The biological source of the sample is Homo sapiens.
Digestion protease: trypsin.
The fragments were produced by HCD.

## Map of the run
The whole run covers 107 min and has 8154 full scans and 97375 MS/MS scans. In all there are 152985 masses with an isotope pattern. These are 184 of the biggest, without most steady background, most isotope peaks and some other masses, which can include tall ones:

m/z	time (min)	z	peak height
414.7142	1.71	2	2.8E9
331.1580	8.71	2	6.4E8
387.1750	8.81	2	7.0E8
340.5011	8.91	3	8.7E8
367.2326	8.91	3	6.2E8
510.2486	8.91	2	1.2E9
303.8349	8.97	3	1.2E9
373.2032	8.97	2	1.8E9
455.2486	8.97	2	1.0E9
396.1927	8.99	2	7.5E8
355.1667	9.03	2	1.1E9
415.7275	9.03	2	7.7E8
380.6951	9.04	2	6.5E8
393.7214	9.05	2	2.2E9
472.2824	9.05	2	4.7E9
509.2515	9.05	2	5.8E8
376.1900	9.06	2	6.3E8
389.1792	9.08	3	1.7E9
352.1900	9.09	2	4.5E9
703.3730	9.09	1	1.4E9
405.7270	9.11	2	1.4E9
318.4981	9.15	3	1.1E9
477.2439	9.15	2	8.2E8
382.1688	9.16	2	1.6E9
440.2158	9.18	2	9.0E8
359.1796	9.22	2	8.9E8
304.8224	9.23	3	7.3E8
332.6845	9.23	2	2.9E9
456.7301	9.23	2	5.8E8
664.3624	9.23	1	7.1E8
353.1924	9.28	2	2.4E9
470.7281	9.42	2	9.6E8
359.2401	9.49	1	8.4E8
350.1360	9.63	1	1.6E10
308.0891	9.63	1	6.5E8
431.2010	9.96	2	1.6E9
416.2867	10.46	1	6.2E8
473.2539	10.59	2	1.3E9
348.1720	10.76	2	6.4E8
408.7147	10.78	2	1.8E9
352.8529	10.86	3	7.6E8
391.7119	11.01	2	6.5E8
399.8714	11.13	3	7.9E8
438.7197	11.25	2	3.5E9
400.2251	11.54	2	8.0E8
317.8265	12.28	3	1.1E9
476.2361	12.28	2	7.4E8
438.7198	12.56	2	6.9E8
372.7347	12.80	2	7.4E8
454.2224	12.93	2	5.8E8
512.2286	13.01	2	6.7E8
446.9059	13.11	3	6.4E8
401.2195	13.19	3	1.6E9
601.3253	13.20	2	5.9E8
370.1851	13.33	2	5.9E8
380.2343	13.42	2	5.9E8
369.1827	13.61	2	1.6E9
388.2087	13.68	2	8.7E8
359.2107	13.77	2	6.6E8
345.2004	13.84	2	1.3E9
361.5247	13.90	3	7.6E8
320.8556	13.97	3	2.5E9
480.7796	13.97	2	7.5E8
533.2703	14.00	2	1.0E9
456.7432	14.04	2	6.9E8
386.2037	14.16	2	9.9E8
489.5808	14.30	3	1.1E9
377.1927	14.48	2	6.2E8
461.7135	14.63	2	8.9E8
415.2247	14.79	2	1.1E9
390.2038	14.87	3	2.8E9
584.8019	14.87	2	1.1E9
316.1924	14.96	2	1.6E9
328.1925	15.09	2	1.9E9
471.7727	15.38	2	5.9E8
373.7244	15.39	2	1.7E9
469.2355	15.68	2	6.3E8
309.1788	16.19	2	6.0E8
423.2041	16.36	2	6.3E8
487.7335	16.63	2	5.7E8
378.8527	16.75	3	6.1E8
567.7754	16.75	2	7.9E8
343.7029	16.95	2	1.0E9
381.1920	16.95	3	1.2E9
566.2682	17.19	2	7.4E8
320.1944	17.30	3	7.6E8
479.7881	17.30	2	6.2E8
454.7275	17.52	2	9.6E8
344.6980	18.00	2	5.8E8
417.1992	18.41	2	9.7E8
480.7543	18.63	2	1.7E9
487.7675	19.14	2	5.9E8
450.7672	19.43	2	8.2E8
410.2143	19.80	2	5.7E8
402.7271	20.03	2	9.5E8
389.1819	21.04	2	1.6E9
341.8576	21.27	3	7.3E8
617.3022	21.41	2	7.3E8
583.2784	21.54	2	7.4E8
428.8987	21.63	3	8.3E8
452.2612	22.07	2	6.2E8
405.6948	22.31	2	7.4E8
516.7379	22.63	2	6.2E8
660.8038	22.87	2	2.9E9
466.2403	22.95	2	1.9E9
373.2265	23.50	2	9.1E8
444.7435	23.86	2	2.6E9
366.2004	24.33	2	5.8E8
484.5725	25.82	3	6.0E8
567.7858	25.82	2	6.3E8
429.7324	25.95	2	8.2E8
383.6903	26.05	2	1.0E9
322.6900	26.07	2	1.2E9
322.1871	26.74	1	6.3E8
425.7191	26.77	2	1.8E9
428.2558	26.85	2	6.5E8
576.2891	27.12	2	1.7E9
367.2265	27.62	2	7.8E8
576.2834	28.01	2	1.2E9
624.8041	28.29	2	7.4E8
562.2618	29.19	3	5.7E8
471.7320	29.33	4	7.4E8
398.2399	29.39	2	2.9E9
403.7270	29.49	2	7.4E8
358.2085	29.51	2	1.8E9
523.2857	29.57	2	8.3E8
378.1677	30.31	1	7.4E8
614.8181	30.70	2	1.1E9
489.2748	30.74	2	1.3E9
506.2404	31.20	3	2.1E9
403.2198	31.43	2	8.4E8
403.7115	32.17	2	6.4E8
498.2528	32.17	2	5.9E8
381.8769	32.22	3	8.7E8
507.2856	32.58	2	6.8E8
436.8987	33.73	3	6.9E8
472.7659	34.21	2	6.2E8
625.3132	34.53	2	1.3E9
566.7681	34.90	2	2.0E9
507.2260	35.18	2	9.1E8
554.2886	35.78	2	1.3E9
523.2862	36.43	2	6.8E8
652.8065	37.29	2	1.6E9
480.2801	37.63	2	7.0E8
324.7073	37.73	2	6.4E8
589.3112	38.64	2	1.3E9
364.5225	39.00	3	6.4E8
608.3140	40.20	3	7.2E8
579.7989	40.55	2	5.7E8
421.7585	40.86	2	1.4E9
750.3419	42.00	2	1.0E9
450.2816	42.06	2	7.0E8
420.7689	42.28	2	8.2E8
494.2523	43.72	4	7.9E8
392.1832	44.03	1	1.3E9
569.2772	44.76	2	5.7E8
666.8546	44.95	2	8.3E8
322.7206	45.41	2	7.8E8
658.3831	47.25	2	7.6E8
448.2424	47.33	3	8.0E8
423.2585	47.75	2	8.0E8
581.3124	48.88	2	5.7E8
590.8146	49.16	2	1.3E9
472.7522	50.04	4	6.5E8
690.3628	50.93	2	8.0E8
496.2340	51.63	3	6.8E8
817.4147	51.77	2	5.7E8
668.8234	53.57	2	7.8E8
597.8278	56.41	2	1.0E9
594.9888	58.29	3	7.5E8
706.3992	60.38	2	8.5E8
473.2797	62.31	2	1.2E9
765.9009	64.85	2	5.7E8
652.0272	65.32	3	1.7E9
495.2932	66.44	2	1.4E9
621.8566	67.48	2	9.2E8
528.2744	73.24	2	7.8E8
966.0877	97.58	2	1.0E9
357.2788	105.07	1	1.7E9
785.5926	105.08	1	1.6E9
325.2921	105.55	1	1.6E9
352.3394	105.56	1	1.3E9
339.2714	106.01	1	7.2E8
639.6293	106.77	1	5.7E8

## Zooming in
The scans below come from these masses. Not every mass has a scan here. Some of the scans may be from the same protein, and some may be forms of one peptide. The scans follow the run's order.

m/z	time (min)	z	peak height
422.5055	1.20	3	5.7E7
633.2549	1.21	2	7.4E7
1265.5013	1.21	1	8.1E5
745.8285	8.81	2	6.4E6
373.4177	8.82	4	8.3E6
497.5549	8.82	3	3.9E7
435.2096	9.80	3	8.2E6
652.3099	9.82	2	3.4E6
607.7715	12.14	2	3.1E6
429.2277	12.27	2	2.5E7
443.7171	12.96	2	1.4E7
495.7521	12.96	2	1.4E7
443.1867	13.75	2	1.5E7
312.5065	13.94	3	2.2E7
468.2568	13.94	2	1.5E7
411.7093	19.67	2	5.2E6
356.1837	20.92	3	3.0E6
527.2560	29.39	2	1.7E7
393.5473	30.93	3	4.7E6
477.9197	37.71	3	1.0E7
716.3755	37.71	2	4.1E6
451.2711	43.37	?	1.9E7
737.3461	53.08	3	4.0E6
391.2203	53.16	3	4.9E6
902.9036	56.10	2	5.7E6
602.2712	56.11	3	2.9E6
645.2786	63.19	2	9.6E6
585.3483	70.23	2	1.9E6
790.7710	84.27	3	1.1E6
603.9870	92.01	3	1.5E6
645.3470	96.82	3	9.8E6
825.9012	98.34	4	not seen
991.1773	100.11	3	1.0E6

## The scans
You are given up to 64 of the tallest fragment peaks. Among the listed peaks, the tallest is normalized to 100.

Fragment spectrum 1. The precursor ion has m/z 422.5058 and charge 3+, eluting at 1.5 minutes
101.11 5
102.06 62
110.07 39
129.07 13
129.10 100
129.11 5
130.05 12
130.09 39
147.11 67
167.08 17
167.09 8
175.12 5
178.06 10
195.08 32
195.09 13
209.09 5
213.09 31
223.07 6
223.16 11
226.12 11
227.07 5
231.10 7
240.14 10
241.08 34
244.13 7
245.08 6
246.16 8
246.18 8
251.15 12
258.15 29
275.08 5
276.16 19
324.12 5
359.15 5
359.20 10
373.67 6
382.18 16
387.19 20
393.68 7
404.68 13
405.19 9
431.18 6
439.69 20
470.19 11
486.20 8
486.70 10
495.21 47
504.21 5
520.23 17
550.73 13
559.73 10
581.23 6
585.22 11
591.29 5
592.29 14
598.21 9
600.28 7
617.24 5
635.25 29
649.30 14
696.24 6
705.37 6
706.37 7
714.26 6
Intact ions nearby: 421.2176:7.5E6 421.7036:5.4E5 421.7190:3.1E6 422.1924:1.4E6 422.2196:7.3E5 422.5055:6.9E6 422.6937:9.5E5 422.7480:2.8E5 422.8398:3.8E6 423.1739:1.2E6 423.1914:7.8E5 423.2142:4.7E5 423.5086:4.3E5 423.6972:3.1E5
Assignments:
147.11  y1 +K
276.16  y2 +E
405.19  y3 +E
520.23  y4 +D
635.25  y5 +D
382.18  y6^2 +K
439.69  y7^2 +D
504.21  y8^2 +E
129.10  y1-H2O
130.09  y1-NH3
258.15  y2-H2O
387.19  y3-H2O
617.24  y5-H2O
373.67  y6-NH3^2
431.18  y7-NH3^2
495.21  y8-H2O^2
559.73  y9-H2O^2
241.08  b2-H2O
102.06  a1
231.10  a2
227.07  ED-H2O internal
244.13  DK internal
245.08  ED internal
101.11  imm. K
Best hit: EEEDKDDEEK, probability 99%
Protein: Heat shock protein HSP 90-beta (HSP90AB1, P08238) (or a close relative)

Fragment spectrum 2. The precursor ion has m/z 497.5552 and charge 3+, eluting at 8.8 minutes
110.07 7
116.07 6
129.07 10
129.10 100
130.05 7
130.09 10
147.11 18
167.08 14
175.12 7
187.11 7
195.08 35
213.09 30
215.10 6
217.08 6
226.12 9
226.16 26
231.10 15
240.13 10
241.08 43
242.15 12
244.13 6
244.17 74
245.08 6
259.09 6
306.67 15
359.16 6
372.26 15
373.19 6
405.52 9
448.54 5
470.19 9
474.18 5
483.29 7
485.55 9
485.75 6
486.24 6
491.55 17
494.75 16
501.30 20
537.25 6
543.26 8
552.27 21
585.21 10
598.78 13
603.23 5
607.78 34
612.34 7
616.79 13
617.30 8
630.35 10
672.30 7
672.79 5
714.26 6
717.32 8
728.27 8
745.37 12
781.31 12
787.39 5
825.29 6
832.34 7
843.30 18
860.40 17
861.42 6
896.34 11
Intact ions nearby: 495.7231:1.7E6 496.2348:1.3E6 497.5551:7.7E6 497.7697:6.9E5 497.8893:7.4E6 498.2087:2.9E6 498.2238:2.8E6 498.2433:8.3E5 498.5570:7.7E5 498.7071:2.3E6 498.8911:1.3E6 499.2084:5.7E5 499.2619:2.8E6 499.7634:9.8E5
Against scan 1, this peptide measures about 225.15 Da heavier. Recurring here: scan 1's y1. Shifted by that mass, divided by the ion's charge: scan 1's y2 to 501.30 (y4 here), y3 to 630.35 (y5 here), y4 to 745.37 (y6 here), y5 to 860.40 (y7 here), y6^2 to 494.75 (y8^2 here).
Assignments:
147.11  y1 +K
244.17  y2 +P
372.26  y3 +K
501.30  y4 +E
630.35  y5 +E
745.37  y6 +D
373.19  y6^2
860.40  y7 +D
494.75  y8^2 +K
552.27  y9^2 +D
616.79  y10^2 +E
259.09  b2 +EE
129.10  y1-H2O
130.09  y1-NH3
226.16  y2-H2O
483.29  y4-H2O
242.15  y4-H2O^2
612.34  y5-H2O
306.67  y5-H2O^2
485.75  y8-H2O^2
486.24  y8-NH3^2
543.26  y9-H2O^2
607.78  y10-H2O^2
672.30  y11-H2O^2
672.79  y11-NH3^2
241.08  b2-H2O
728.27  b6-H2O
843.30  b7-H2O
231.10  a2
491.55  precursor-H2O^3
217.08  ED-CO internal
244.13  DK internal
245.08  ED internal
359.16  DKD internal
474.18  DKDD internal
Best hit: EEEDKDDEEKPK, probability 99%
Protein: Heat shock protein HSP 90-beta (HSP90AB1, P08238) (or a close relative)

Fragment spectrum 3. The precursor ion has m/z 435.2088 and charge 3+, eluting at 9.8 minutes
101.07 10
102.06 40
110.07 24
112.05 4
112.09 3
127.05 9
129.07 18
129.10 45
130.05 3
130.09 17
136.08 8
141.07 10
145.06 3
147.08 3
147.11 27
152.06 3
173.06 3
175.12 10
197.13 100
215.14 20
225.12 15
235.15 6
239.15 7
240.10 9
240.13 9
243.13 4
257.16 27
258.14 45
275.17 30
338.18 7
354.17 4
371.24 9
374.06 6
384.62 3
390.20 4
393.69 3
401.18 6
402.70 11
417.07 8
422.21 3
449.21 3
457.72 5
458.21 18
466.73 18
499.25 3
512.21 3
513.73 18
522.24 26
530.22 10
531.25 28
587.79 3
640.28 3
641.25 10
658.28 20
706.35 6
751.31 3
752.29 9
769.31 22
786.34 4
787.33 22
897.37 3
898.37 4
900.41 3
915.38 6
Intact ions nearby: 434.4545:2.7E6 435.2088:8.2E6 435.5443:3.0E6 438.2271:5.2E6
Assignments:
147.11  y1 +K
275.17  y2 +Q
390.20  y3 +D
338.18  y5^2 +RE
402.70  y6^2 +E
466.73  y7^2 +Q
531.25  y8^2 +E
587.79  y9^2 +L
243.13  b2 +EL
457.72  b7^2
129.10  y1-H2O
130.09  y1-NH3
257.16  y2-H2O
258.14  y2-NH3
393.69  y6-H2O^2
458.21  y7-NH3^2
522.24  y8-H2O^2
225.12  b2-H2O
354.17  b3-H2O
102.06  a1
215.14  a2
401.18  RED internal
530.22  ERED internal
101.07  imm. Q
112.09  imm. R-NH3
Best hit: ELEQEREDQK, probability 99%
Protein: Survival of motor neuron-related-splicing factor 30 (SMNDC1, O75940)

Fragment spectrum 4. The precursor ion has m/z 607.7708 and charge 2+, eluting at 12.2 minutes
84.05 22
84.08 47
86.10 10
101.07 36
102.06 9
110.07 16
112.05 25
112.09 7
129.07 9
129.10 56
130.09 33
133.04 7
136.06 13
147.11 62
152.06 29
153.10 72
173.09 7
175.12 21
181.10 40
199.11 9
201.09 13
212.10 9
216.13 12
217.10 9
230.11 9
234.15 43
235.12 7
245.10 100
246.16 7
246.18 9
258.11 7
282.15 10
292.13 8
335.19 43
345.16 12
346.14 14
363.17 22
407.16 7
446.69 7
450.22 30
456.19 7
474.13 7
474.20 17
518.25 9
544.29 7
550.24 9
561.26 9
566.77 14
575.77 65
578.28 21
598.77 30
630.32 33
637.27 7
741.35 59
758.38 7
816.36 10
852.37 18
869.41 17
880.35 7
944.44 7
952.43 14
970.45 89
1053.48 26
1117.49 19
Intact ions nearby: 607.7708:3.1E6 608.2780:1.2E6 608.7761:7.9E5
Assignments:
147.11  y1 +K
234.15  y2 +S
335.19  y3 +T
450.22  y4 +D
578.28  y5 +Q
741.35  y6 +Y
869.41  y7 +Q
970.45  y8 +T
1117.49  y9 +M[+15.9949]
245.10  b2 +PM[+15.9949]
346.14  b3 +T
474.20  b4 +Q
637.27  b5 +Y
880.35  b7 +QD
129.10  y1-H2O
130.09  y1-NH3
216.13  y2-H2O
561.26  y5-NH3
852.37  y7-NH3
1053.48  y9-CH4SO
550.24  y9-H2O^2
181.10  b2-CH4SO
282.15  b3-CH4SO
456.19  b4-H2O
217.10  a2
575.77  precursor-CH4SO^2
598.77  precursor-H2O^2
212.10  TQ-H2O internal
230.11  TQ internal
292.13  QY internal
407.16  YQD internal
84.05  imm. Q-NH3
84.08  imm. K-NH3
101.07  imm. Q
Best hit: PM[+15.9949]TQYQDTSK, probability 99%
Protein: Survival of motor neuron-related-splicing factor 30 (SMNDC1, O75940)

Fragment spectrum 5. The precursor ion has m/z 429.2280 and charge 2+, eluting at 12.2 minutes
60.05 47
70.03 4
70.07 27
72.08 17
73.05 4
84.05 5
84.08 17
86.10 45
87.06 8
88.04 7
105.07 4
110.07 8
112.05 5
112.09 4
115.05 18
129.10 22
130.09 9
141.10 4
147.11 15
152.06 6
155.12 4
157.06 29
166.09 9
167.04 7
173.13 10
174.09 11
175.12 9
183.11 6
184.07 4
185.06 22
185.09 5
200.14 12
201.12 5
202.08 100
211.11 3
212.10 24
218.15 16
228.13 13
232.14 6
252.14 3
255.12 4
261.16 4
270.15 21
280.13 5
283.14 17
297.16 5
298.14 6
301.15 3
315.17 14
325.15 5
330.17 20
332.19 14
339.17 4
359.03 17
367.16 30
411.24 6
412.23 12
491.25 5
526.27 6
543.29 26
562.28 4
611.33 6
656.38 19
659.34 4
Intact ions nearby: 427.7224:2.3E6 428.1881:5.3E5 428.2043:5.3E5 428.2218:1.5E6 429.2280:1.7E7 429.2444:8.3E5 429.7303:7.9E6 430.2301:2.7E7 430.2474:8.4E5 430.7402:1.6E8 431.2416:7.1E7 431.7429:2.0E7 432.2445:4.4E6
Assignments:
147.11  y1 +K
218.15  y2 +A
332.19  y3 +N
543.29  y5 +NP
656.38  y6 +L
202.08  b2 +SN
315.17  b3 +L
526.27  b5 +NP
129.10  y1-H2O
130.09  y1-NH3
200.14  y2-H2O
201.12  y2-NH3
411.24  y4-H2O
184.07  b2-H2O
185.06  b2-NH3
297.16  b3-H2O
298.14  b3-NH3
60.05  a1
174.09  a2
212.10  NP internal
228.13  NL internal
283.14  PNA internal
70.07  imm. P
84.08  imm. K-NH3
86.10  imm. L/I
87.06  imm. N
Best hit: SNLNPNAK, probability 99%
Protein: Polyadenylate-binding protein-interacting protein 2 (PAIP2, Q9BPZ3)

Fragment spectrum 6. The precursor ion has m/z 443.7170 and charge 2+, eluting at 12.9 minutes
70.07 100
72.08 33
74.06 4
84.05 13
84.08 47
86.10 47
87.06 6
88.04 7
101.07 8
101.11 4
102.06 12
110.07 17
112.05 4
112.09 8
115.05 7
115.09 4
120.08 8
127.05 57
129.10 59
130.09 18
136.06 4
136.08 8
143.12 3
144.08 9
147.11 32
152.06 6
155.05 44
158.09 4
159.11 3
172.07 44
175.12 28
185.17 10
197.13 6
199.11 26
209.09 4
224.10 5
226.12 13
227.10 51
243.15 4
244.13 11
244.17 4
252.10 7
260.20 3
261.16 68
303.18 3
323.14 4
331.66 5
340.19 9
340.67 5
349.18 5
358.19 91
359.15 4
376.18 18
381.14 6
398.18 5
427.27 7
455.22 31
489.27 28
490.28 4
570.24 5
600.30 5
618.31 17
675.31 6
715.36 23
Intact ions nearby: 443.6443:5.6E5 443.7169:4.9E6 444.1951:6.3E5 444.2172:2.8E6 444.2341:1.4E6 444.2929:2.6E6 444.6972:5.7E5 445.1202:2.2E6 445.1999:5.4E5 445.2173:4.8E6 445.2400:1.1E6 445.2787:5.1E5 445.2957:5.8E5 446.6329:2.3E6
Assignments:
147.11  y1 +K
261.16  y2 +N
376.18  y3 +D
489.27  y4 +I
618.31  y5 +E
715.36  y6 +P
358.19  y6^2
172.07  b2 +GN
129.10  y1-H2O
130.09  y1-NH3
243.15  y2-H2O
244.13  y2-NH3
359.15  y3-NH3
600.30  y5-H2O
349.18  y6-H2O^2
155.05  b2-NH3
252.10  b3-NH3
381.14  b4-NH3
144.08  a2
199.11  PE-CO internal
209.09  PE-H2O internal
227.10  PE internal
340.19  PEI internal
455.22  PEID internal
70.07  imm. P
84.05  imm. E-H2O
84.08  imm. K-NH3
86.10  imm. L/I
87.06  imm. N
88.04  imm. D
101.11  imm. K
102.06  imm. E
Best hit: GNPEIDNK, probability 99%
Protein: Ribonuclease H2 subunit B (RNASEH2B, Q5TBB1)

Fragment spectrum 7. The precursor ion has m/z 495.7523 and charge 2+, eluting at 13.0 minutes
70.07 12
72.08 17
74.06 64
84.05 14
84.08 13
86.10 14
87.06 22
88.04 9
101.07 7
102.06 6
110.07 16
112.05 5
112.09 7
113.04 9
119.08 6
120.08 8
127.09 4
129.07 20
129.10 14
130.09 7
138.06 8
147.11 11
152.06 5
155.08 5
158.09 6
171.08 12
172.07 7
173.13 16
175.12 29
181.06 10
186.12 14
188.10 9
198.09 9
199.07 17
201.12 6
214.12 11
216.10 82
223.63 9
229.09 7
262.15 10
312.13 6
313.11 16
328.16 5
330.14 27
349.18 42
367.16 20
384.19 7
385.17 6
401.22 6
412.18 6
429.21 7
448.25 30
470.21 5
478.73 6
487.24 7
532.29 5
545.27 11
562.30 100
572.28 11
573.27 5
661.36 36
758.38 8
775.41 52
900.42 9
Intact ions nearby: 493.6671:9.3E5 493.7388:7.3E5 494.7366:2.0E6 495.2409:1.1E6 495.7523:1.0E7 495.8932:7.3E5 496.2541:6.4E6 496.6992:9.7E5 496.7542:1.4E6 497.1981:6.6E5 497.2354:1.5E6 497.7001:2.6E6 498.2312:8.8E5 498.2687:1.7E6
Assignments:
175.12  y1 +R
262.15  y2 +S
349.18  y3 +S
448.25  y4 +V
562.30  y5 +N
661.36  y6 +V
775.41  y7 +N
216.10  b2 +TN
330.14  b3 +N
429.21  b4 +V
158.09  y1-NH3
545.27  y5-NH3
758.38  y7-NH3
198.09  b2-H2O
199.07  b2-NH3
312.13  b3-H2O
313.11  b3-NH3
412.18  b4-NH3
74.06  a1
188.10  a2
401.22  a4
487.24  precursor-NH3^2
186.12  NV-CO internal
214.12  NV internal
229.09  NN internal
328.16  NNV internal
72.08  imm. V
87.06  imm. N
112.09  imm. R-NH3
Best hit: TNNVNVSSR, probability 99%
Protein: Ribonuclease H2 subunit B (RNASEH2B, Q5TBB1)

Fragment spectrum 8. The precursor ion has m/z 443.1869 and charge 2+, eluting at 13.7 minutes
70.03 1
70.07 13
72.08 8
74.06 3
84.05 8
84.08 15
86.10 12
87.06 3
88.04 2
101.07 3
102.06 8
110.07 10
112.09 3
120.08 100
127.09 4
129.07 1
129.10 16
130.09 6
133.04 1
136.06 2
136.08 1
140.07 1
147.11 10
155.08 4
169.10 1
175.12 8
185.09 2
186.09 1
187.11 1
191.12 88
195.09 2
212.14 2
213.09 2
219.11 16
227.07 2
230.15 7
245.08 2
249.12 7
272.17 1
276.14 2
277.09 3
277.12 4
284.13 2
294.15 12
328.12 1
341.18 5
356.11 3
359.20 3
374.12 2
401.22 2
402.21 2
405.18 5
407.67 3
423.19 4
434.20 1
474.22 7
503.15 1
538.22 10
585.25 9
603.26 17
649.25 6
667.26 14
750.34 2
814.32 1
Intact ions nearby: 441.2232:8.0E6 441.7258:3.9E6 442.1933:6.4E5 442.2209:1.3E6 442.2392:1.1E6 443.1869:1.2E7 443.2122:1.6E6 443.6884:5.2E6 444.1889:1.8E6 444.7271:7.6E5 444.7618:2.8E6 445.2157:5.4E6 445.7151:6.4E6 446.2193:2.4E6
Assignments:
147.11  y1 +K
294.15  y2 +M[+15.9949]
423.19  y3 +E
538.22  y4 +D
667.26  y5 +E
407.67  y6^2 +F
219.11  b2 +AF
129.10  y1-H2O
130.09  y1-NH3
230.15  y2-CH4SO
276.14  y2-H2O
277.12  y2-NH3
405.18  y3-H2O
474.22  y4-CH4SO
603.26  y5-CH4SO
649.25  y5-H2O
750.34  y6-CH4SO
191.12  a2
227.07  ED-H2O internal
245.08  ED internal
277.09  EM[+15.9949] internal
356.11  EDE-H2O internal
374.12  EDE internal
84.05  imm. E-H2O
84.08  imm. K-NH3
88.04  imm. D
102.06  imm. E
120.08  imm. F
Best hit: AFEDEM[+15.9949]K, probability 99%
Protein: eIF5-mimic protein 1 (BZW2, Q9Y6E2)

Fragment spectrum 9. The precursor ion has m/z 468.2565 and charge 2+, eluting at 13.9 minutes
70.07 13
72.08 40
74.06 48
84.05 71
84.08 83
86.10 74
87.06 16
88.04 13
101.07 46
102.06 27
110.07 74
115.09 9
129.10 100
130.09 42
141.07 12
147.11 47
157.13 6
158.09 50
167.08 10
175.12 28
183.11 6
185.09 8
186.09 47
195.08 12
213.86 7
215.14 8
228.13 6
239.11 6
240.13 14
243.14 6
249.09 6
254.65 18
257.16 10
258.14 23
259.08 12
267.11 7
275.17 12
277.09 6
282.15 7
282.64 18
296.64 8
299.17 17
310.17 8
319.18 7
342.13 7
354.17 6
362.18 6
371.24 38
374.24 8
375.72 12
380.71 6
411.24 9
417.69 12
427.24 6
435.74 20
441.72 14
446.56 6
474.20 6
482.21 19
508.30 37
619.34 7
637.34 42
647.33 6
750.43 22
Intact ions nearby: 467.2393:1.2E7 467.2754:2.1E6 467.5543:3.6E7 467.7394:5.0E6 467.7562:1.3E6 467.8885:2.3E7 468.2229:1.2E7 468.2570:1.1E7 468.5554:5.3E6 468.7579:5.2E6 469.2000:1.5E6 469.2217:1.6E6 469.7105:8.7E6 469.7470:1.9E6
Assignments:
175.12  y1 +R
371.24  y3 +PV
508.30  y4 +H
254.65  y4^2
637.34  y5 +E
319.18  y5^2
750.43  y6 +I
375.72  y6^2
411.24  y7^2 +A
186.09  b2 +NA
299.17  b3 +I
257.16  y2-NH3
619.34  y5-H2O
310.17  y5-H2O^2
282.15  b3-NH3
87.06  a1
158.09  a2
215.14  IE-CO internal
239.11  EH-CO internal
243.14  IE internal
267.11  EH internal
70.07  imm. P
72.08  imm. V
84.05  imm. E-H2O
86.10  imm. L/I
102.06  imm. E
110.07  imm. H
Best hit: NAIEHPVR, probability 99%
Protein: Transmembrane 9 superfamily member 2 (TM9SF2, Q99805)

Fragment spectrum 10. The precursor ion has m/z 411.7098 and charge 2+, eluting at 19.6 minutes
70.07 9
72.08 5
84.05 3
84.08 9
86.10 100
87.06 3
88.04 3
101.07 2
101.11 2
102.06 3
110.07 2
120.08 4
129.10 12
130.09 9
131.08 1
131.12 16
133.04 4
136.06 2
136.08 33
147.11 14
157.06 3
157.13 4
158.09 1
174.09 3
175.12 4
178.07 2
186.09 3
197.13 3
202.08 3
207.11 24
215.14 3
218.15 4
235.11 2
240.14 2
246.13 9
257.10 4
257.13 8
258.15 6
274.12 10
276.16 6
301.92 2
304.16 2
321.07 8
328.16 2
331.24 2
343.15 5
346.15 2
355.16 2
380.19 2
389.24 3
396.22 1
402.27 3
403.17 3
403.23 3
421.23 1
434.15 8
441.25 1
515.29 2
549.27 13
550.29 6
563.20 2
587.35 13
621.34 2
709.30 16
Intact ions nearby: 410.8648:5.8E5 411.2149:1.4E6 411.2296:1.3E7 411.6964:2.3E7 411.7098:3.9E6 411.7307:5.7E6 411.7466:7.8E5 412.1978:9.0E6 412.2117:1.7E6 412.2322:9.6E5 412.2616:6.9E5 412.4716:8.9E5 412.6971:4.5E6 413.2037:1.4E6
Assignments:
175.12  y1 +R
304.16  y2 +E
403.23  y3 +V
550.29  y4 +F
621.34  y5 +A
202.08  b2 +NS
158.09  y1-NH3
403.17  b4-NH3
87.06  a1
174.09  a2
72.08  imm. V
84.05  imm. E-H2O
102.06  imm. E
120.08  imm. F
Best hit: NSAFVER, probability 80%
Protein: Heat shock protein HSP 90-beta (HSP90AB1, P08238) (or a close relative), if the peptide is right

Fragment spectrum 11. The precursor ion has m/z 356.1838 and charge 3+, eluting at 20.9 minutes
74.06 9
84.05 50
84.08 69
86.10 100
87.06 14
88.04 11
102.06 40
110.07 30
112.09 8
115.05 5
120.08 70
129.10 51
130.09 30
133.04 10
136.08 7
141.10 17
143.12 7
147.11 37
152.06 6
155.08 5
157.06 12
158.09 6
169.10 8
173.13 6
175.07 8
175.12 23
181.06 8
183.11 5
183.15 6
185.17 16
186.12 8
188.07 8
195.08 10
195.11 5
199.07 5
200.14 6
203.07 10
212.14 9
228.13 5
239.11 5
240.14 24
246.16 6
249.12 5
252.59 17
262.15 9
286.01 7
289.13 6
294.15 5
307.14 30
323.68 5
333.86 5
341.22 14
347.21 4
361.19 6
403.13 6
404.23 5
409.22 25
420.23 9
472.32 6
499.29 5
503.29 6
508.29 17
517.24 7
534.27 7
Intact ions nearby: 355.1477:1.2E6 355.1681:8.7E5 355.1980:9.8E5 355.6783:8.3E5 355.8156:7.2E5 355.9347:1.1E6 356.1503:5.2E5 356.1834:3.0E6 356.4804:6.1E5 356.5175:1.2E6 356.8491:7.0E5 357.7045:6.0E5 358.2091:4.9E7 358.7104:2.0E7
Assignments:
147.11  y1 +K
74.06  y1^2
307.14  y2 +C[+57.0215]
420.23  y3 +L
534.27  y4 +N
404.23  b3 +[+57.0215]-AKF
129.10  y1-H2O
130.09  y1-NH3
517.24  y4-NH3
240.14  b2-NH3
84.05  imm. E-H2O
84.08  imm. K-NH3
86.10  imm. L/I
87.06  imm. N
102.06  imm. E
120.08  imm. F
133.04  imm. C(cam)
Best hit: [+57.0215]-AKFENLC[+57.0215]K, probability 65%
Protein: Heat shock protein HSP 90-beta (HSP90AB1, P08238) (or a close relative), if the peptide is right

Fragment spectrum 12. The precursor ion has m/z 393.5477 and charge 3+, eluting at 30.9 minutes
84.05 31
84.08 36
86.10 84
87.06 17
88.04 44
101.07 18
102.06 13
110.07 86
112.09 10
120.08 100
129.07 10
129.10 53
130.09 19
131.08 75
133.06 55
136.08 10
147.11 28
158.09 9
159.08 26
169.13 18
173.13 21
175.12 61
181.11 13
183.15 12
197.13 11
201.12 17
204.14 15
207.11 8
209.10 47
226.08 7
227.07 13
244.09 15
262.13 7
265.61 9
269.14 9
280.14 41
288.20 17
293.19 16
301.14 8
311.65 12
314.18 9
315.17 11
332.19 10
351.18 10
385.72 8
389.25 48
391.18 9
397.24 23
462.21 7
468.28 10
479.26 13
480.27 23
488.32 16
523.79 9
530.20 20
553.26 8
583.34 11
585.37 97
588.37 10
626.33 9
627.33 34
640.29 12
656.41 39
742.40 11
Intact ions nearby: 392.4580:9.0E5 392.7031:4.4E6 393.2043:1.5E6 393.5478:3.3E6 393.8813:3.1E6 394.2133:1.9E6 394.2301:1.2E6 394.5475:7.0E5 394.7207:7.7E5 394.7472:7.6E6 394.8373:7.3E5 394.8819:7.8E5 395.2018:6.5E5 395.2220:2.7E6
Assignments:
175.12  y1 +R
288.20  y2 +L
389.25  y3 +T
488.32  y4 +V
585.37  y5 +P
293.19  y5^2
656.41  y6 +A
397.24  y7^2 +H
468.28  y9^2 +AA
244.09  b2 +DQ
158.09  y1-NH3
523.79  y10-NH3^2
226.08  b2-H2O
227.07  b2-NH3
88.04  a1
280.14  AAH internal
351.18  AAHA internal
84.05  imm. Q-NH3
86.10  imm. L/I
101.07  imm. Q
110.07  imm. H
112.09  imm. R-NH3
Best hit: DQAAHAPVTLR, probability 99%
Protein: Galectin-12 (LGALS12, Q96DT0)

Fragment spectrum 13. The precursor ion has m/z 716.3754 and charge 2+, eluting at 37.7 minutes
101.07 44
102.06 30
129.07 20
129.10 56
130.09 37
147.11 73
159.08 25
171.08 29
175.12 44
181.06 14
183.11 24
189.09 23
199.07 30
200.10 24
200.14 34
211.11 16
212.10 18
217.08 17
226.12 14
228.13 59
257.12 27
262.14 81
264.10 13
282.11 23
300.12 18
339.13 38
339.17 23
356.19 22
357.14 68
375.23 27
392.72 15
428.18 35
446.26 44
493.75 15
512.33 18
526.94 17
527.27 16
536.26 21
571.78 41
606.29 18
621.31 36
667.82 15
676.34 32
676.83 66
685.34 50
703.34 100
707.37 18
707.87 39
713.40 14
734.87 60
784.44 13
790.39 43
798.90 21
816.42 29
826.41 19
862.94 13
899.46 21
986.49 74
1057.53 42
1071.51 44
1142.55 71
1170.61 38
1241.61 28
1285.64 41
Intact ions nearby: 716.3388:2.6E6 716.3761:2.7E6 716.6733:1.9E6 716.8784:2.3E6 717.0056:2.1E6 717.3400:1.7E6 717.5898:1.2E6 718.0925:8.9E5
Assignments:
147.11  y1 +K
262.14  y2 +D
375.23  y3 +L
446.26  y4 +A
713.40  b6
392.72  b7^2 +A
986.49  b9 +SD
493.75  b9^2
1057.53  b10 +A
1170.61  b11 +L
1285.64  b12 +D
129.10  y1-H2O
130.09  y1-NH3
707.37  precursor-H2O^2
707.87  precursor-NH3^2
102.06  imm. E
Best hit: RELISNASDALDK, probability 99%
Protein: Heat shock protein HSP 90-beta (HSP90AB1, P08238) (or a close relative)

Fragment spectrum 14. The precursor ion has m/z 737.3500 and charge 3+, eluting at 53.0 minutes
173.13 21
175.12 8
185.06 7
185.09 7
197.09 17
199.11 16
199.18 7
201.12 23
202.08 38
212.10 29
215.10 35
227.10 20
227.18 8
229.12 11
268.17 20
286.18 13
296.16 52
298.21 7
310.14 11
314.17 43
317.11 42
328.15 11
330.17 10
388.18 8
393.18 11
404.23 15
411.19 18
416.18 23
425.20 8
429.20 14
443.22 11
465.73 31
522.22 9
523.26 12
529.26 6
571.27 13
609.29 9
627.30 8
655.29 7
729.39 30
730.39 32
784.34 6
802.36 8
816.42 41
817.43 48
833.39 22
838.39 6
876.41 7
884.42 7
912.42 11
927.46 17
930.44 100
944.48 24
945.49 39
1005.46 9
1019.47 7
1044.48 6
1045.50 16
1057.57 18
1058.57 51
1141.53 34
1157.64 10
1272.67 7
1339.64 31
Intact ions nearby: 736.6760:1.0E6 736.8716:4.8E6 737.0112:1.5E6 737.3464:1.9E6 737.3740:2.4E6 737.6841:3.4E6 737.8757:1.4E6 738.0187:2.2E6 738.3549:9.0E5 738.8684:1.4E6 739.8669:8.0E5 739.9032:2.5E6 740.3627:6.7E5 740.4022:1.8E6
Assignments:
833.39  y7
930.44  y8 +P
465.73  y8^2
1044.48  y9 +N
1141.53  y10 +P
571.27  y10^2
1339.64  y12 +PT
884.42  y16^2
215.10  b2 +[+42.0106]-AT
314.17  b3 +V
443.22  b4 +E
912.42  y8-H2O
197.09  b2-H2O
296.16  b3-H2O
425.20  b4-H2O
286.18  a3
310.14  PET-H2O internal
328.15  PET internal
330.17  TVE internal
429.20  PETT internal
627.30  PETTPT internal
655.29  PPTTEE internal
Best hit: [+42.0106]-ATVEPETTPTPNPPTTEEEK, probability 90%
Protein: Eukaryotic translation initiation factor 4E (EIF4E, P06730)
Further peaks fit a co-eluting peptide: NSDVLQSPLDSAAR/2 at m/z 736.87, with y1 175.12, b2 202.08, b3 317.11, y4 404.23, b4 416.18, b5 529.26, y7 729.39, y8 816.42, y9 944.48, y10 1057.57

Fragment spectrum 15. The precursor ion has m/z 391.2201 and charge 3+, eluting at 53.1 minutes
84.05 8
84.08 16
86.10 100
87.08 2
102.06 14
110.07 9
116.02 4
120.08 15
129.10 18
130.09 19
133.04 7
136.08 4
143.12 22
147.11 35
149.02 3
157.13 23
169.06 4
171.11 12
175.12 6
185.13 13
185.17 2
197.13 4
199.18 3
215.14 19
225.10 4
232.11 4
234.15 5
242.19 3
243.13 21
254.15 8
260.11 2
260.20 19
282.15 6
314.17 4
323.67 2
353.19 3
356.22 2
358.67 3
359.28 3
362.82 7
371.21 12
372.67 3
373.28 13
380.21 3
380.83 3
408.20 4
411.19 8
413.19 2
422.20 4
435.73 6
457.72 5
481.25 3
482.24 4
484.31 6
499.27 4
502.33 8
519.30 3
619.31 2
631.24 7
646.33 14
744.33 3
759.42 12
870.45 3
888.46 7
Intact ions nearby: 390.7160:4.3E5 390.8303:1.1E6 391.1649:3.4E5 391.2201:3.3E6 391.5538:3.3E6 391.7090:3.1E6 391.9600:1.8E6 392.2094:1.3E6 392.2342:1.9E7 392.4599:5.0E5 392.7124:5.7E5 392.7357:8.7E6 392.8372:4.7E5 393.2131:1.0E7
Assignments:
147.11  y1 +K
234.15  y2 +S
371.21  y3 +H
499.27  y4 +Q
646.33  y5 +F
323.67  y5^2
759.42  y6 +I
380.21  y6^2
888.46  y7 +E
171.11  b2 +VA
129.10  y1-H2O
130.09  y1-NH3
353.19  y3-H2O
481.25  y4-H2O
482.24  y4-NH3
870.45  y7-H2O
435.73  y7-H2O^2
143.12  a2
157.13  AL-CO internal
185.13  AL internal
215.14  LE-CO internal
225.10  HS internal
243.13  LE internal
314.17  ALE internal
356.22  LEI internal
413.19  FQH internal
84.05  imm. E-H2O
84.08  imm. K-NH3
86.10  imm. L/I
102.06  imm. E
110.07  imm. H
120.08  imm. F
Best hit: VALEIFQHSK, probability 99%
Protein: Large ribosomal subunit protein mL39 (MRPL39, Q9NYK5)

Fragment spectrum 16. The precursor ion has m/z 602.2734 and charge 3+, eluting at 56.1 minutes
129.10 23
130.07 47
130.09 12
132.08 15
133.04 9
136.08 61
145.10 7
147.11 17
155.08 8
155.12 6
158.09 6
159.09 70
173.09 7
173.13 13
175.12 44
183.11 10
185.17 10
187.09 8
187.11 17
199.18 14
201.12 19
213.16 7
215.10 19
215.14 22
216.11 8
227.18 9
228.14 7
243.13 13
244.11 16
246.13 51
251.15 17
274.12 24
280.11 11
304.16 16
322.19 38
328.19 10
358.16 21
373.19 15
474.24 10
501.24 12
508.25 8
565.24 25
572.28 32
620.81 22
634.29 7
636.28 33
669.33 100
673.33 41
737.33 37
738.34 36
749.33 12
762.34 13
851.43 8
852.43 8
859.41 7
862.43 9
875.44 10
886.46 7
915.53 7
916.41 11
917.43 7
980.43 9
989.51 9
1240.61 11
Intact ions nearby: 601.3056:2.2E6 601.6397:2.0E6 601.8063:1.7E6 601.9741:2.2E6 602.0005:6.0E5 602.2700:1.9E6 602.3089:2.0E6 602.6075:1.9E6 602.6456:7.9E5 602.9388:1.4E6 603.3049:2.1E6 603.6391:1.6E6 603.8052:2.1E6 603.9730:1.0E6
Assignments:
175.12  y1 +R
304.16  y2 +E
565.24  y4 +NM[+15.9949]
636.28  y5 +A
737.33  y6 +T
980.43  y8 +GW
274.12  b2 +C[+57.0215]I
373.19  b3 +V
474.24  b4 +T
158.09  y1-NH3
501.24  y4-CH4SO
572.28  y5-CH4SO
673.33  y6-CH4SO
859.41  y7-CH4SO
133.04  a1
246.13  a2
136.08  imm. Y
159.09  imm. W
Best hit: C[+57.0215]IVTSTYGWTANM[+15.9949]ER, probability 99%
Protein: Heat shock protein HSP 90-beta (HSP90AB1, P08238) (or a close relative)

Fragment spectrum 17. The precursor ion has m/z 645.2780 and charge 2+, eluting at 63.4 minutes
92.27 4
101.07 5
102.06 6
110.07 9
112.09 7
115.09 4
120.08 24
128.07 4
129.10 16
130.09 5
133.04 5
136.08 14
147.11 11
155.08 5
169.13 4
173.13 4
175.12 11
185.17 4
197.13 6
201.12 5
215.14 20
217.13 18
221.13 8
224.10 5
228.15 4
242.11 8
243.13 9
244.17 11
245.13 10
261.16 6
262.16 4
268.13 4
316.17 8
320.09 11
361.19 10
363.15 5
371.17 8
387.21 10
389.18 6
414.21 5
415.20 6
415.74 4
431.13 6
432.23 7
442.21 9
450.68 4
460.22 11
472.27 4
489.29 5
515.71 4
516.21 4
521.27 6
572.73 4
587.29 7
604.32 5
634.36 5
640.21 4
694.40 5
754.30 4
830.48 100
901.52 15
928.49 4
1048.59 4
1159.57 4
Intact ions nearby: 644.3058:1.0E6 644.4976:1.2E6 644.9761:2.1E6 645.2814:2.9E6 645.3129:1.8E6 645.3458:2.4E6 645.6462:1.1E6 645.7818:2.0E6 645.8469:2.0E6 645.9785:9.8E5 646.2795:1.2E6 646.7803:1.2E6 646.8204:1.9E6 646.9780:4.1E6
Assignments:
147.11  y1 +K
261.16  y2 +N
228.15  b2 +RA
472.27  b4 +PF
640.21  b5 +D[+52.9115]
450.68  b7^2 +LF
129.10  y1-H2O
130.09  y1-NH3
102.06  imm. E
112.09  imm. R-NH3
120.08  imm. F
Best hit: RAPFDLFENK with an iron(III) ion in place of three protons (+52.911 Da); the site is not settled, probability 40%
Protein: Heat shock protein HSP 90-beta (HSP90AB1, P08238) (or a close relative), if the peptide is right

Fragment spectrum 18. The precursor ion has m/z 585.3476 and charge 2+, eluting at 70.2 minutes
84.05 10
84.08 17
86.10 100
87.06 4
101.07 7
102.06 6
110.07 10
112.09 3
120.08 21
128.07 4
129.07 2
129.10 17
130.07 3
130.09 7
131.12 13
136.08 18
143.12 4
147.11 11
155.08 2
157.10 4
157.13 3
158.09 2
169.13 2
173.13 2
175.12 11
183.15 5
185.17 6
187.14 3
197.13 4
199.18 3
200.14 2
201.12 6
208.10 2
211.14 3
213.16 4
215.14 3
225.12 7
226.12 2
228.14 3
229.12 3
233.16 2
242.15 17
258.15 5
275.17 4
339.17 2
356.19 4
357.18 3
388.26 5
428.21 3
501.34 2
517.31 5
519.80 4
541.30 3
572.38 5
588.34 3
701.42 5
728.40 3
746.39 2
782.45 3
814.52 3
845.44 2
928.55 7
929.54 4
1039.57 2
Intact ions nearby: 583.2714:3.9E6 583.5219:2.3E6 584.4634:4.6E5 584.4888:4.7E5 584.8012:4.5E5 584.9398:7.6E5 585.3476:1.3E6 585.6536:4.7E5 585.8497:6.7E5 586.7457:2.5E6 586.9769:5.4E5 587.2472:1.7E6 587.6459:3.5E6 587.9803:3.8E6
Assignments:
147.11  y1 +K
275.17  y2 +Q
388.26  y3 +L
501.34  y4 +L
572.38  y5 +A
701.42  y6 +E
928.55  y8 +NL
242.15  b2 +IQ
356.19  b3 +N
129.10  y1-H2O
130.09  y1-NH3
258.15  y2-NH3
519.80  y9-H2O^2
225.12  b2-NH3
339.17  b3-NH3
200.14  NL-CO internal
228.14  NL internal
357.18  NLE internal
428.21  NLEA internal
84.05  imm. E-H2O
84.08  imm. K-NH3
86.10  imm. L/I
87.06  imm. N
101.07  imm. Q
102.06  imm. E
Best hit: IQNLEALLQK, probability 99%
Protein: Early endosome antigen 1 (EEA1, Q15075)

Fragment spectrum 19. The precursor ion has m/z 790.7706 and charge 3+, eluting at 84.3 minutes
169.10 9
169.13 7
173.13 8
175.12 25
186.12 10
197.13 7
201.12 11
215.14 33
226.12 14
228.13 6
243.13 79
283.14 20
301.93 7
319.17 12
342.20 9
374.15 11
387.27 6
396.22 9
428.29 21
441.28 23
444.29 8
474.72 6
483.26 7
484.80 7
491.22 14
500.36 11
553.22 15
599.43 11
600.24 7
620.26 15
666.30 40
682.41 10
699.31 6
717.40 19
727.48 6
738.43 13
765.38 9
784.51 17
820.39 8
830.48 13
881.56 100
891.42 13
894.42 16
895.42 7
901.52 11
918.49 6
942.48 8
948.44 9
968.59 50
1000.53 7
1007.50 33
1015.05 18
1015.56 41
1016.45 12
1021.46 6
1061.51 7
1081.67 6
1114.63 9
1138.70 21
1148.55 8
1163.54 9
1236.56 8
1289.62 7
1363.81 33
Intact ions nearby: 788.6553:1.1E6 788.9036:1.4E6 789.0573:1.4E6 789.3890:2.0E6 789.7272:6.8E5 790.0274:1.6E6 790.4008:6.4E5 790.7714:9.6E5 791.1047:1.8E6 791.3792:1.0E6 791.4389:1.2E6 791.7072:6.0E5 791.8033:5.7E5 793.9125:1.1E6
Assignments:
175.12  y1 +R
387.27  y3 +IV
500.36  y4 +I
599.43  y5 +V
727.48  y6 +Q
784.51  y7 +G
881.56  y8 +P
441.28  y8^2
968.59  y9 +S
484.80  y9^2
1081.67  y10 +L
1138.70  y11 +G
1363.81  y13 +PQ
682.41  y13^2
1015.05  y19^2
243.13  b2 +LE
342.20  b3 +V
894.42  b8
1007.50  b9 +L
1289.62  b12 +PQG
215.14  a2
169.13  VP-CO internal
173.13  LS-CO internal
197.13  VP internal
201.12  LS internal
226.12  PQ internal
228.13  QV internal
283.14  PQG internal
396.22  LPQG internal
483.26  PQGLS internal
553.22  PC[+57.0215]SHA internal
666.30  PC[+57.0215]SHAL internal
Best hit: LEVPC[+57.0215]SHALPQGLSPGQVIIVR, probability 99%
Protein: Galectin-12 (LGALS12, Q96DT0)
Further peaks fit a co-eluting peptide: TM[+15.9949]M[+15.9949]AC[+57.0215]GGSIQTSVNALSADVLGR/3 at m/z 791.04, with y4 444.29, y8 830.48, y10 1015.56, y11 1114.63

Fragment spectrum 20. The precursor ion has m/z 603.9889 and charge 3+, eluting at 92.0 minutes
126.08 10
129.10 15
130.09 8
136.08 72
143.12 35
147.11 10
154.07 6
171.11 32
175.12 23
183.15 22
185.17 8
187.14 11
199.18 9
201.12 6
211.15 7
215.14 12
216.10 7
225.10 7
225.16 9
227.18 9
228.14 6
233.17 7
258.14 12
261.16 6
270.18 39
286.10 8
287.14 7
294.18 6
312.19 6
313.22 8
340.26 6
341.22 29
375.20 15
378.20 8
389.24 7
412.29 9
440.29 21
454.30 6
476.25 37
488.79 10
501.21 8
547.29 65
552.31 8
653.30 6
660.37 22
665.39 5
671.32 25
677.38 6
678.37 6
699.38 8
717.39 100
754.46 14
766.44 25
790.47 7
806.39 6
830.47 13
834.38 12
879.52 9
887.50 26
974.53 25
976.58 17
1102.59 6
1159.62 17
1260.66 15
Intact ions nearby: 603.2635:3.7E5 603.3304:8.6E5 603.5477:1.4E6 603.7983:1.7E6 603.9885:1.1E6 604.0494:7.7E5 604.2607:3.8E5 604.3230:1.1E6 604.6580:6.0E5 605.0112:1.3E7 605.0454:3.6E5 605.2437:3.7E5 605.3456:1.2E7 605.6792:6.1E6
Assignments:
147.11  y1 +K
389.24  y3 +LE
552.31  y4 +Y
665.39  y5 +L
766.44  y6 +T
879.52  y7 +I
976.58  y8 +P
488.79  y8^2
225.10  b2 +HS
501.21  b4 +Q[+0.9840]F
671.32  b6 +IG
834.38  b7 +Y
129.10  y1-H2O
130.09  y1-NH3
258.14  y2-H2O
653.30  b6-H2O
806.39  a7
294.18  PIT-H2O internal
312.19  PIT internal
378.20  TLY internal
136.08  imm. Y
Best hit: HSQ[+0.9840]FIGYPITLYLEK, probability 50%; or HSQ[+0.9840]FLGYPITLYLEK, probability 50%
Protein: Heat shock protein HSP 90-beta (HSP90AB1, P08238) (or a close relative)

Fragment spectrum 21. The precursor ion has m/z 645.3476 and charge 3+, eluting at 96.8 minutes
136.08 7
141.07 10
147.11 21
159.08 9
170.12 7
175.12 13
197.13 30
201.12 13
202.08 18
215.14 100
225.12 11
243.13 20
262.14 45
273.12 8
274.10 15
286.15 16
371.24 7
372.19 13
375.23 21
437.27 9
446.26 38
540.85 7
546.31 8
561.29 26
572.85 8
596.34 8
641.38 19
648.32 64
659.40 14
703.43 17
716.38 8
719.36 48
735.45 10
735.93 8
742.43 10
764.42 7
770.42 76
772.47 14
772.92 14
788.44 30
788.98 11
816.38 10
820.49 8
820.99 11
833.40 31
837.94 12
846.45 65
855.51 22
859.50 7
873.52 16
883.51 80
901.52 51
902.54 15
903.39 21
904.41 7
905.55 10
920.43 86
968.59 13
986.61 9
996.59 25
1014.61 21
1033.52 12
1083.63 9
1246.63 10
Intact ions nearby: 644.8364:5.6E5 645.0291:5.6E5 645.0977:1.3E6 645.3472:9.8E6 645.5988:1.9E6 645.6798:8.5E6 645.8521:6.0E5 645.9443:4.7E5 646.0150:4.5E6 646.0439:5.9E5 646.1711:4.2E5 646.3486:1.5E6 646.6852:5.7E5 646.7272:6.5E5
Against scan 13, the neutral mass is about 502.28 Da heavier. The peaks in common include that scan's y1, y2, y3 and y4.
Assignments:
147.11  y1 +K
262.14  y2 +D
375.23  y3 +L
446.26  y4 +A
561.29  y5 +D
648.32  y6 +S
719.36  y7 +A
833.40  y8 +N
920.43  y9 +S
1033.52  y10 +I
716.38  y13^2 +REL
772.92  y14^2 +L
846.45  y15^2 +F
243.13  b2 +EI
659.40  b5 +FLR
788.44  b6 +E
901.52  b7 +L
1014.61  b8 +I
816.38  y8-NH3
837.94  y15-NH3^2
225.12  b2-H2O
372.19  b3-H2O
641.38  b5-H2O
770.42  b6-H2O
883.51  b7-H2O
996.59  b8-H2O
1083.63  b9-H2O
215.14  a2
873.52  a7
986.61  a8
141.07  AS-H2O internal
159.08  AS internal
201.12  IS internal
202.08  SN internal
273.12  SNA internal
274.10  ASD internal
286.15  RE internal
546.31  FLRE internal
Best hit: EIFLRELISNASDALDK, probability 99%
Protein: Heat shock protein HSP 90-beta (HSP90AB1, P08238) (or a close relative)

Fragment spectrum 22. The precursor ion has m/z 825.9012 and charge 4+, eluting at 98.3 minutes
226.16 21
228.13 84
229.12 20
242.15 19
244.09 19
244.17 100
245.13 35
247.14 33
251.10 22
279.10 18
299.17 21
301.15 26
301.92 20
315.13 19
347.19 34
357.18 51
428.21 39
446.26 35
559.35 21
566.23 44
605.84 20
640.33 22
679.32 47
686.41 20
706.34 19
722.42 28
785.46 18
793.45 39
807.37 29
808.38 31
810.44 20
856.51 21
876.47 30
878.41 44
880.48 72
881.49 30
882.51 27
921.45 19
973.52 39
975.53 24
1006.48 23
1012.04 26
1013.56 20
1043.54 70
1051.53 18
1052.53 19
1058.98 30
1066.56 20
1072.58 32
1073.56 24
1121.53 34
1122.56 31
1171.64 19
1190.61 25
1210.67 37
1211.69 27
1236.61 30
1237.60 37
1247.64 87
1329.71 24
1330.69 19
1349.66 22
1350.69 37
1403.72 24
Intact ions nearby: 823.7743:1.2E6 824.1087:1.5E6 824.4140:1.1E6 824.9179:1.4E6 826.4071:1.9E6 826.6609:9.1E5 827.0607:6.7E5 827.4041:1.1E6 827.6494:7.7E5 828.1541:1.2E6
Assignments:
347.19  y3 +AEK
446.26  y4 +V
559.35  y5 +L
722.42  y6 +Y
793.45  y7 +A
880.48  y8 +S
1043.54  y9 +Y
1190.61  y10 +F
1247.64  y11 +G
1403.72  y13 +GV
566.23  b5
679.32  b6 +L
807.37  b7 +Q
878.41  b8 +A
1006.48  b10 +GA
244.09  GAD internal
299.17  IGQ internal
315.13  AGAD internal
357.18  GADI internal
Best hit: AFM[+15.9949]EALQAGADISMIGQFGVGFYSAYLVAEK, probability 99%
Protein: Heat shock protein HSP 90-beta (HSP90AB1, P08238) (or a close relative)

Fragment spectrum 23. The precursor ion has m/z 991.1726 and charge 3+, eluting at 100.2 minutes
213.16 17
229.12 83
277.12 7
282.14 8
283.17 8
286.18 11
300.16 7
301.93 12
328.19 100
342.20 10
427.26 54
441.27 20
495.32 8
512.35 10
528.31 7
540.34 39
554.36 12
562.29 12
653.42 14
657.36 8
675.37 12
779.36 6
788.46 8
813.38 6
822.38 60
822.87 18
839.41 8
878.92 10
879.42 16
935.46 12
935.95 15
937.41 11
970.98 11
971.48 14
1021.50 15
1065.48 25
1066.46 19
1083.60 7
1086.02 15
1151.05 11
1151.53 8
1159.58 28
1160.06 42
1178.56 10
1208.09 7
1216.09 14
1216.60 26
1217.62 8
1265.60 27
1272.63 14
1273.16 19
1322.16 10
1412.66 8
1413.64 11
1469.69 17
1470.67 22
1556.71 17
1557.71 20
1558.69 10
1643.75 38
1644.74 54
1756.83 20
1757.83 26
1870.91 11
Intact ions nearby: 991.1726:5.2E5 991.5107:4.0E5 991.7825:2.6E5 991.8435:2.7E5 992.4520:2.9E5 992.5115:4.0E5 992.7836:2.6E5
Assignments:
822.38  y7
937.41  y8 +D
1066.46  y9 +E
1413.64  y12 +FSL
1470.67  y13 +G
1557.71  y14 +S
779.36  y14^2
1644.74  y15 +S
822.87  y15^2
1757.83  y16 +L
879.42  y16^2
1870.91  y17 +L
935.95  y17^2
971.48  y18^2 +A
1160.06  y21^2 +FET
1216.60  y22^2 +L
1273.16  y23^2 +L
229.12  b2 +DL
328.19  b3 +V
427.26  b4 +V
540.34  b5 +L
653.42  b6 +L
1151.05  y21-H2O^2
1151.53  y21-NH3^2
1208.09  y22-NH3^2
1083.60  b10-H2O
512.35  a5
213.16  LV internal
277.12  FE internal
286.18  TAL internal
Best hit: DLVVLLFETALLSSGFSLEDPQTHSN[-17.0265]R, probability 50%; or DLVVLLFETALLSSGFSLEDPQ[-17.0265]THSNR, probability 20%
Protein: Heat shock protein HSP 90-beta (HSP90AB1, P08238), if the peptide is right

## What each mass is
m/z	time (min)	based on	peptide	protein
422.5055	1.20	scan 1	EEEDKDDEEK	HSP90AB1 (or a close relative)
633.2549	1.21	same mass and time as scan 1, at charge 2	EEEDKDDEEK	HSP90AB1 (or a close relative)
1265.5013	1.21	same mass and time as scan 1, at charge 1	EEEDKDDEEK	HSP90AB1 (or a close relative)
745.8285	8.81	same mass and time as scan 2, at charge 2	EEEDKDDEEKPK	HSP90AB1 (or a close relative)
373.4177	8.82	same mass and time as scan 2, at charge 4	EEEDKDDEEKPK	HSP90AB1 (or a close relative)
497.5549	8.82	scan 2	EEEDKDDEEKPK	HSP90AB1 (or a close relative)
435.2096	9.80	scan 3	ELEQEREDQK	SMNDC1
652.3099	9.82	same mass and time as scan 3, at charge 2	ELEQEREDQK	SMNDC1
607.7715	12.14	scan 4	PM[+15.9949]TQYQDTSK	SMNDC1
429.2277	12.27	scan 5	SNLNPNAK	PAIP2
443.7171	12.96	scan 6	GNPEIDNK	RNASEH2B
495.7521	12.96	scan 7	TNNVNVSSR	RNASEH2B
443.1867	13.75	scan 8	AFEDEM[+15.9949]K	BZW2
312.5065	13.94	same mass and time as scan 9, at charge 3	NAIEHPVR	TM9SF2
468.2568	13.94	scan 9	NAIEHPVR	TM9SF2
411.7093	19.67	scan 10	NSAFVER (uncertain)	HSP90AB1 (or a close relative), if the peptide is right
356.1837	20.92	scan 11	[+57.0215]-AKFENLC[+57.0215]K (uncertain)	HSP90AB1 (or a close relative), if the peptide is right
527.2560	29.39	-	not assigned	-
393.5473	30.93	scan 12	DQAAHAPVTLR	LGALS12
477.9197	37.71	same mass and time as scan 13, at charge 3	RELISNASDALDK	HSP90AB1 (or a close relative)
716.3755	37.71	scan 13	RELISNASDALDK	HSP90AB1 (or a close relative)
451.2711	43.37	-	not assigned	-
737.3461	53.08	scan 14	[+42.0106]-ATVEPETTPTPNPPTTEEEK	EIF4E
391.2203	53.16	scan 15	VALEIFQHSK	MRPL39
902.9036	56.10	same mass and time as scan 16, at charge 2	C[+57.0215]IVTSTYGWTANM[+15.9949]ER	HSP90AB1 (or a close relative)
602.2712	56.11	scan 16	C[+57.0215]IVTSTYGWTANM[+15.9949]ER	HSP90AB1 (or a close relative)
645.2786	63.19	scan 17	RAPFDLFENK with an iron(III) ion in place of three protons (+52.911 Da); the site is not settled (only a guess)	HSP90AB1 (or a close relative), if the peptide is right
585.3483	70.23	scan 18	IQNLEALLQK	EEA1
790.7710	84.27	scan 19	LEVPC[+57.0215]SHALPQGLSPGQVIIVR	LGALS12
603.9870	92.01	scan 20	HSQ[+0.9840]FIGYPITLYLEK (I or L uncertain)	HSP90AB1 (or a close relative)
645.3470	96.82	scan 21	EIFLRELISNASDALDK	HSP90AB1 (or a close relative)
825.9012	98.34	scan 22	AFM[+15.9949]EALQAGADISMIGQFGVGFYSAYLVAEK	HSP90AB1 (or a close relative)
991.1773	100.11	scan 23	DLVVLLFETALLSSGFSLEDPQTHSN[-17.0265]R (only a guess)	HSP90AB1, if the peptide is right

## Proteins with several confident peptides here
- Scans 1, 2, 13, 16, 20, 21 and 22: 7 peptides of Heat shock protein HSP 90-beta (HSP90AB1, P08238). These scans cover residues 37-53, 112-142, 205-219, 238-249 and 590-604 of its 724 residues. Each could also come from a close relative. Scans 10, 11, 17 and 23 may belong here too.
- Scans 3 and 4: 2 peptides of Survival of motor neuron-related-splicing factor 30 (SMNDC1, O75940). These scans cover residues 166-175 and 220-229 of its 238 residues.
- Scans 6 and 7: 2 peptides of Ribonuclease H2 subunit B (RNASEH2B, Q5TBB1). These scans cover residues 146-153 and 180-188 of its 312 residues.
- Scans 12 and 19: 2 peptides of Galectin-12 (LGALS12, Q96DT0). These scans cover residues 208-229 and 245-255 of its 336 residues.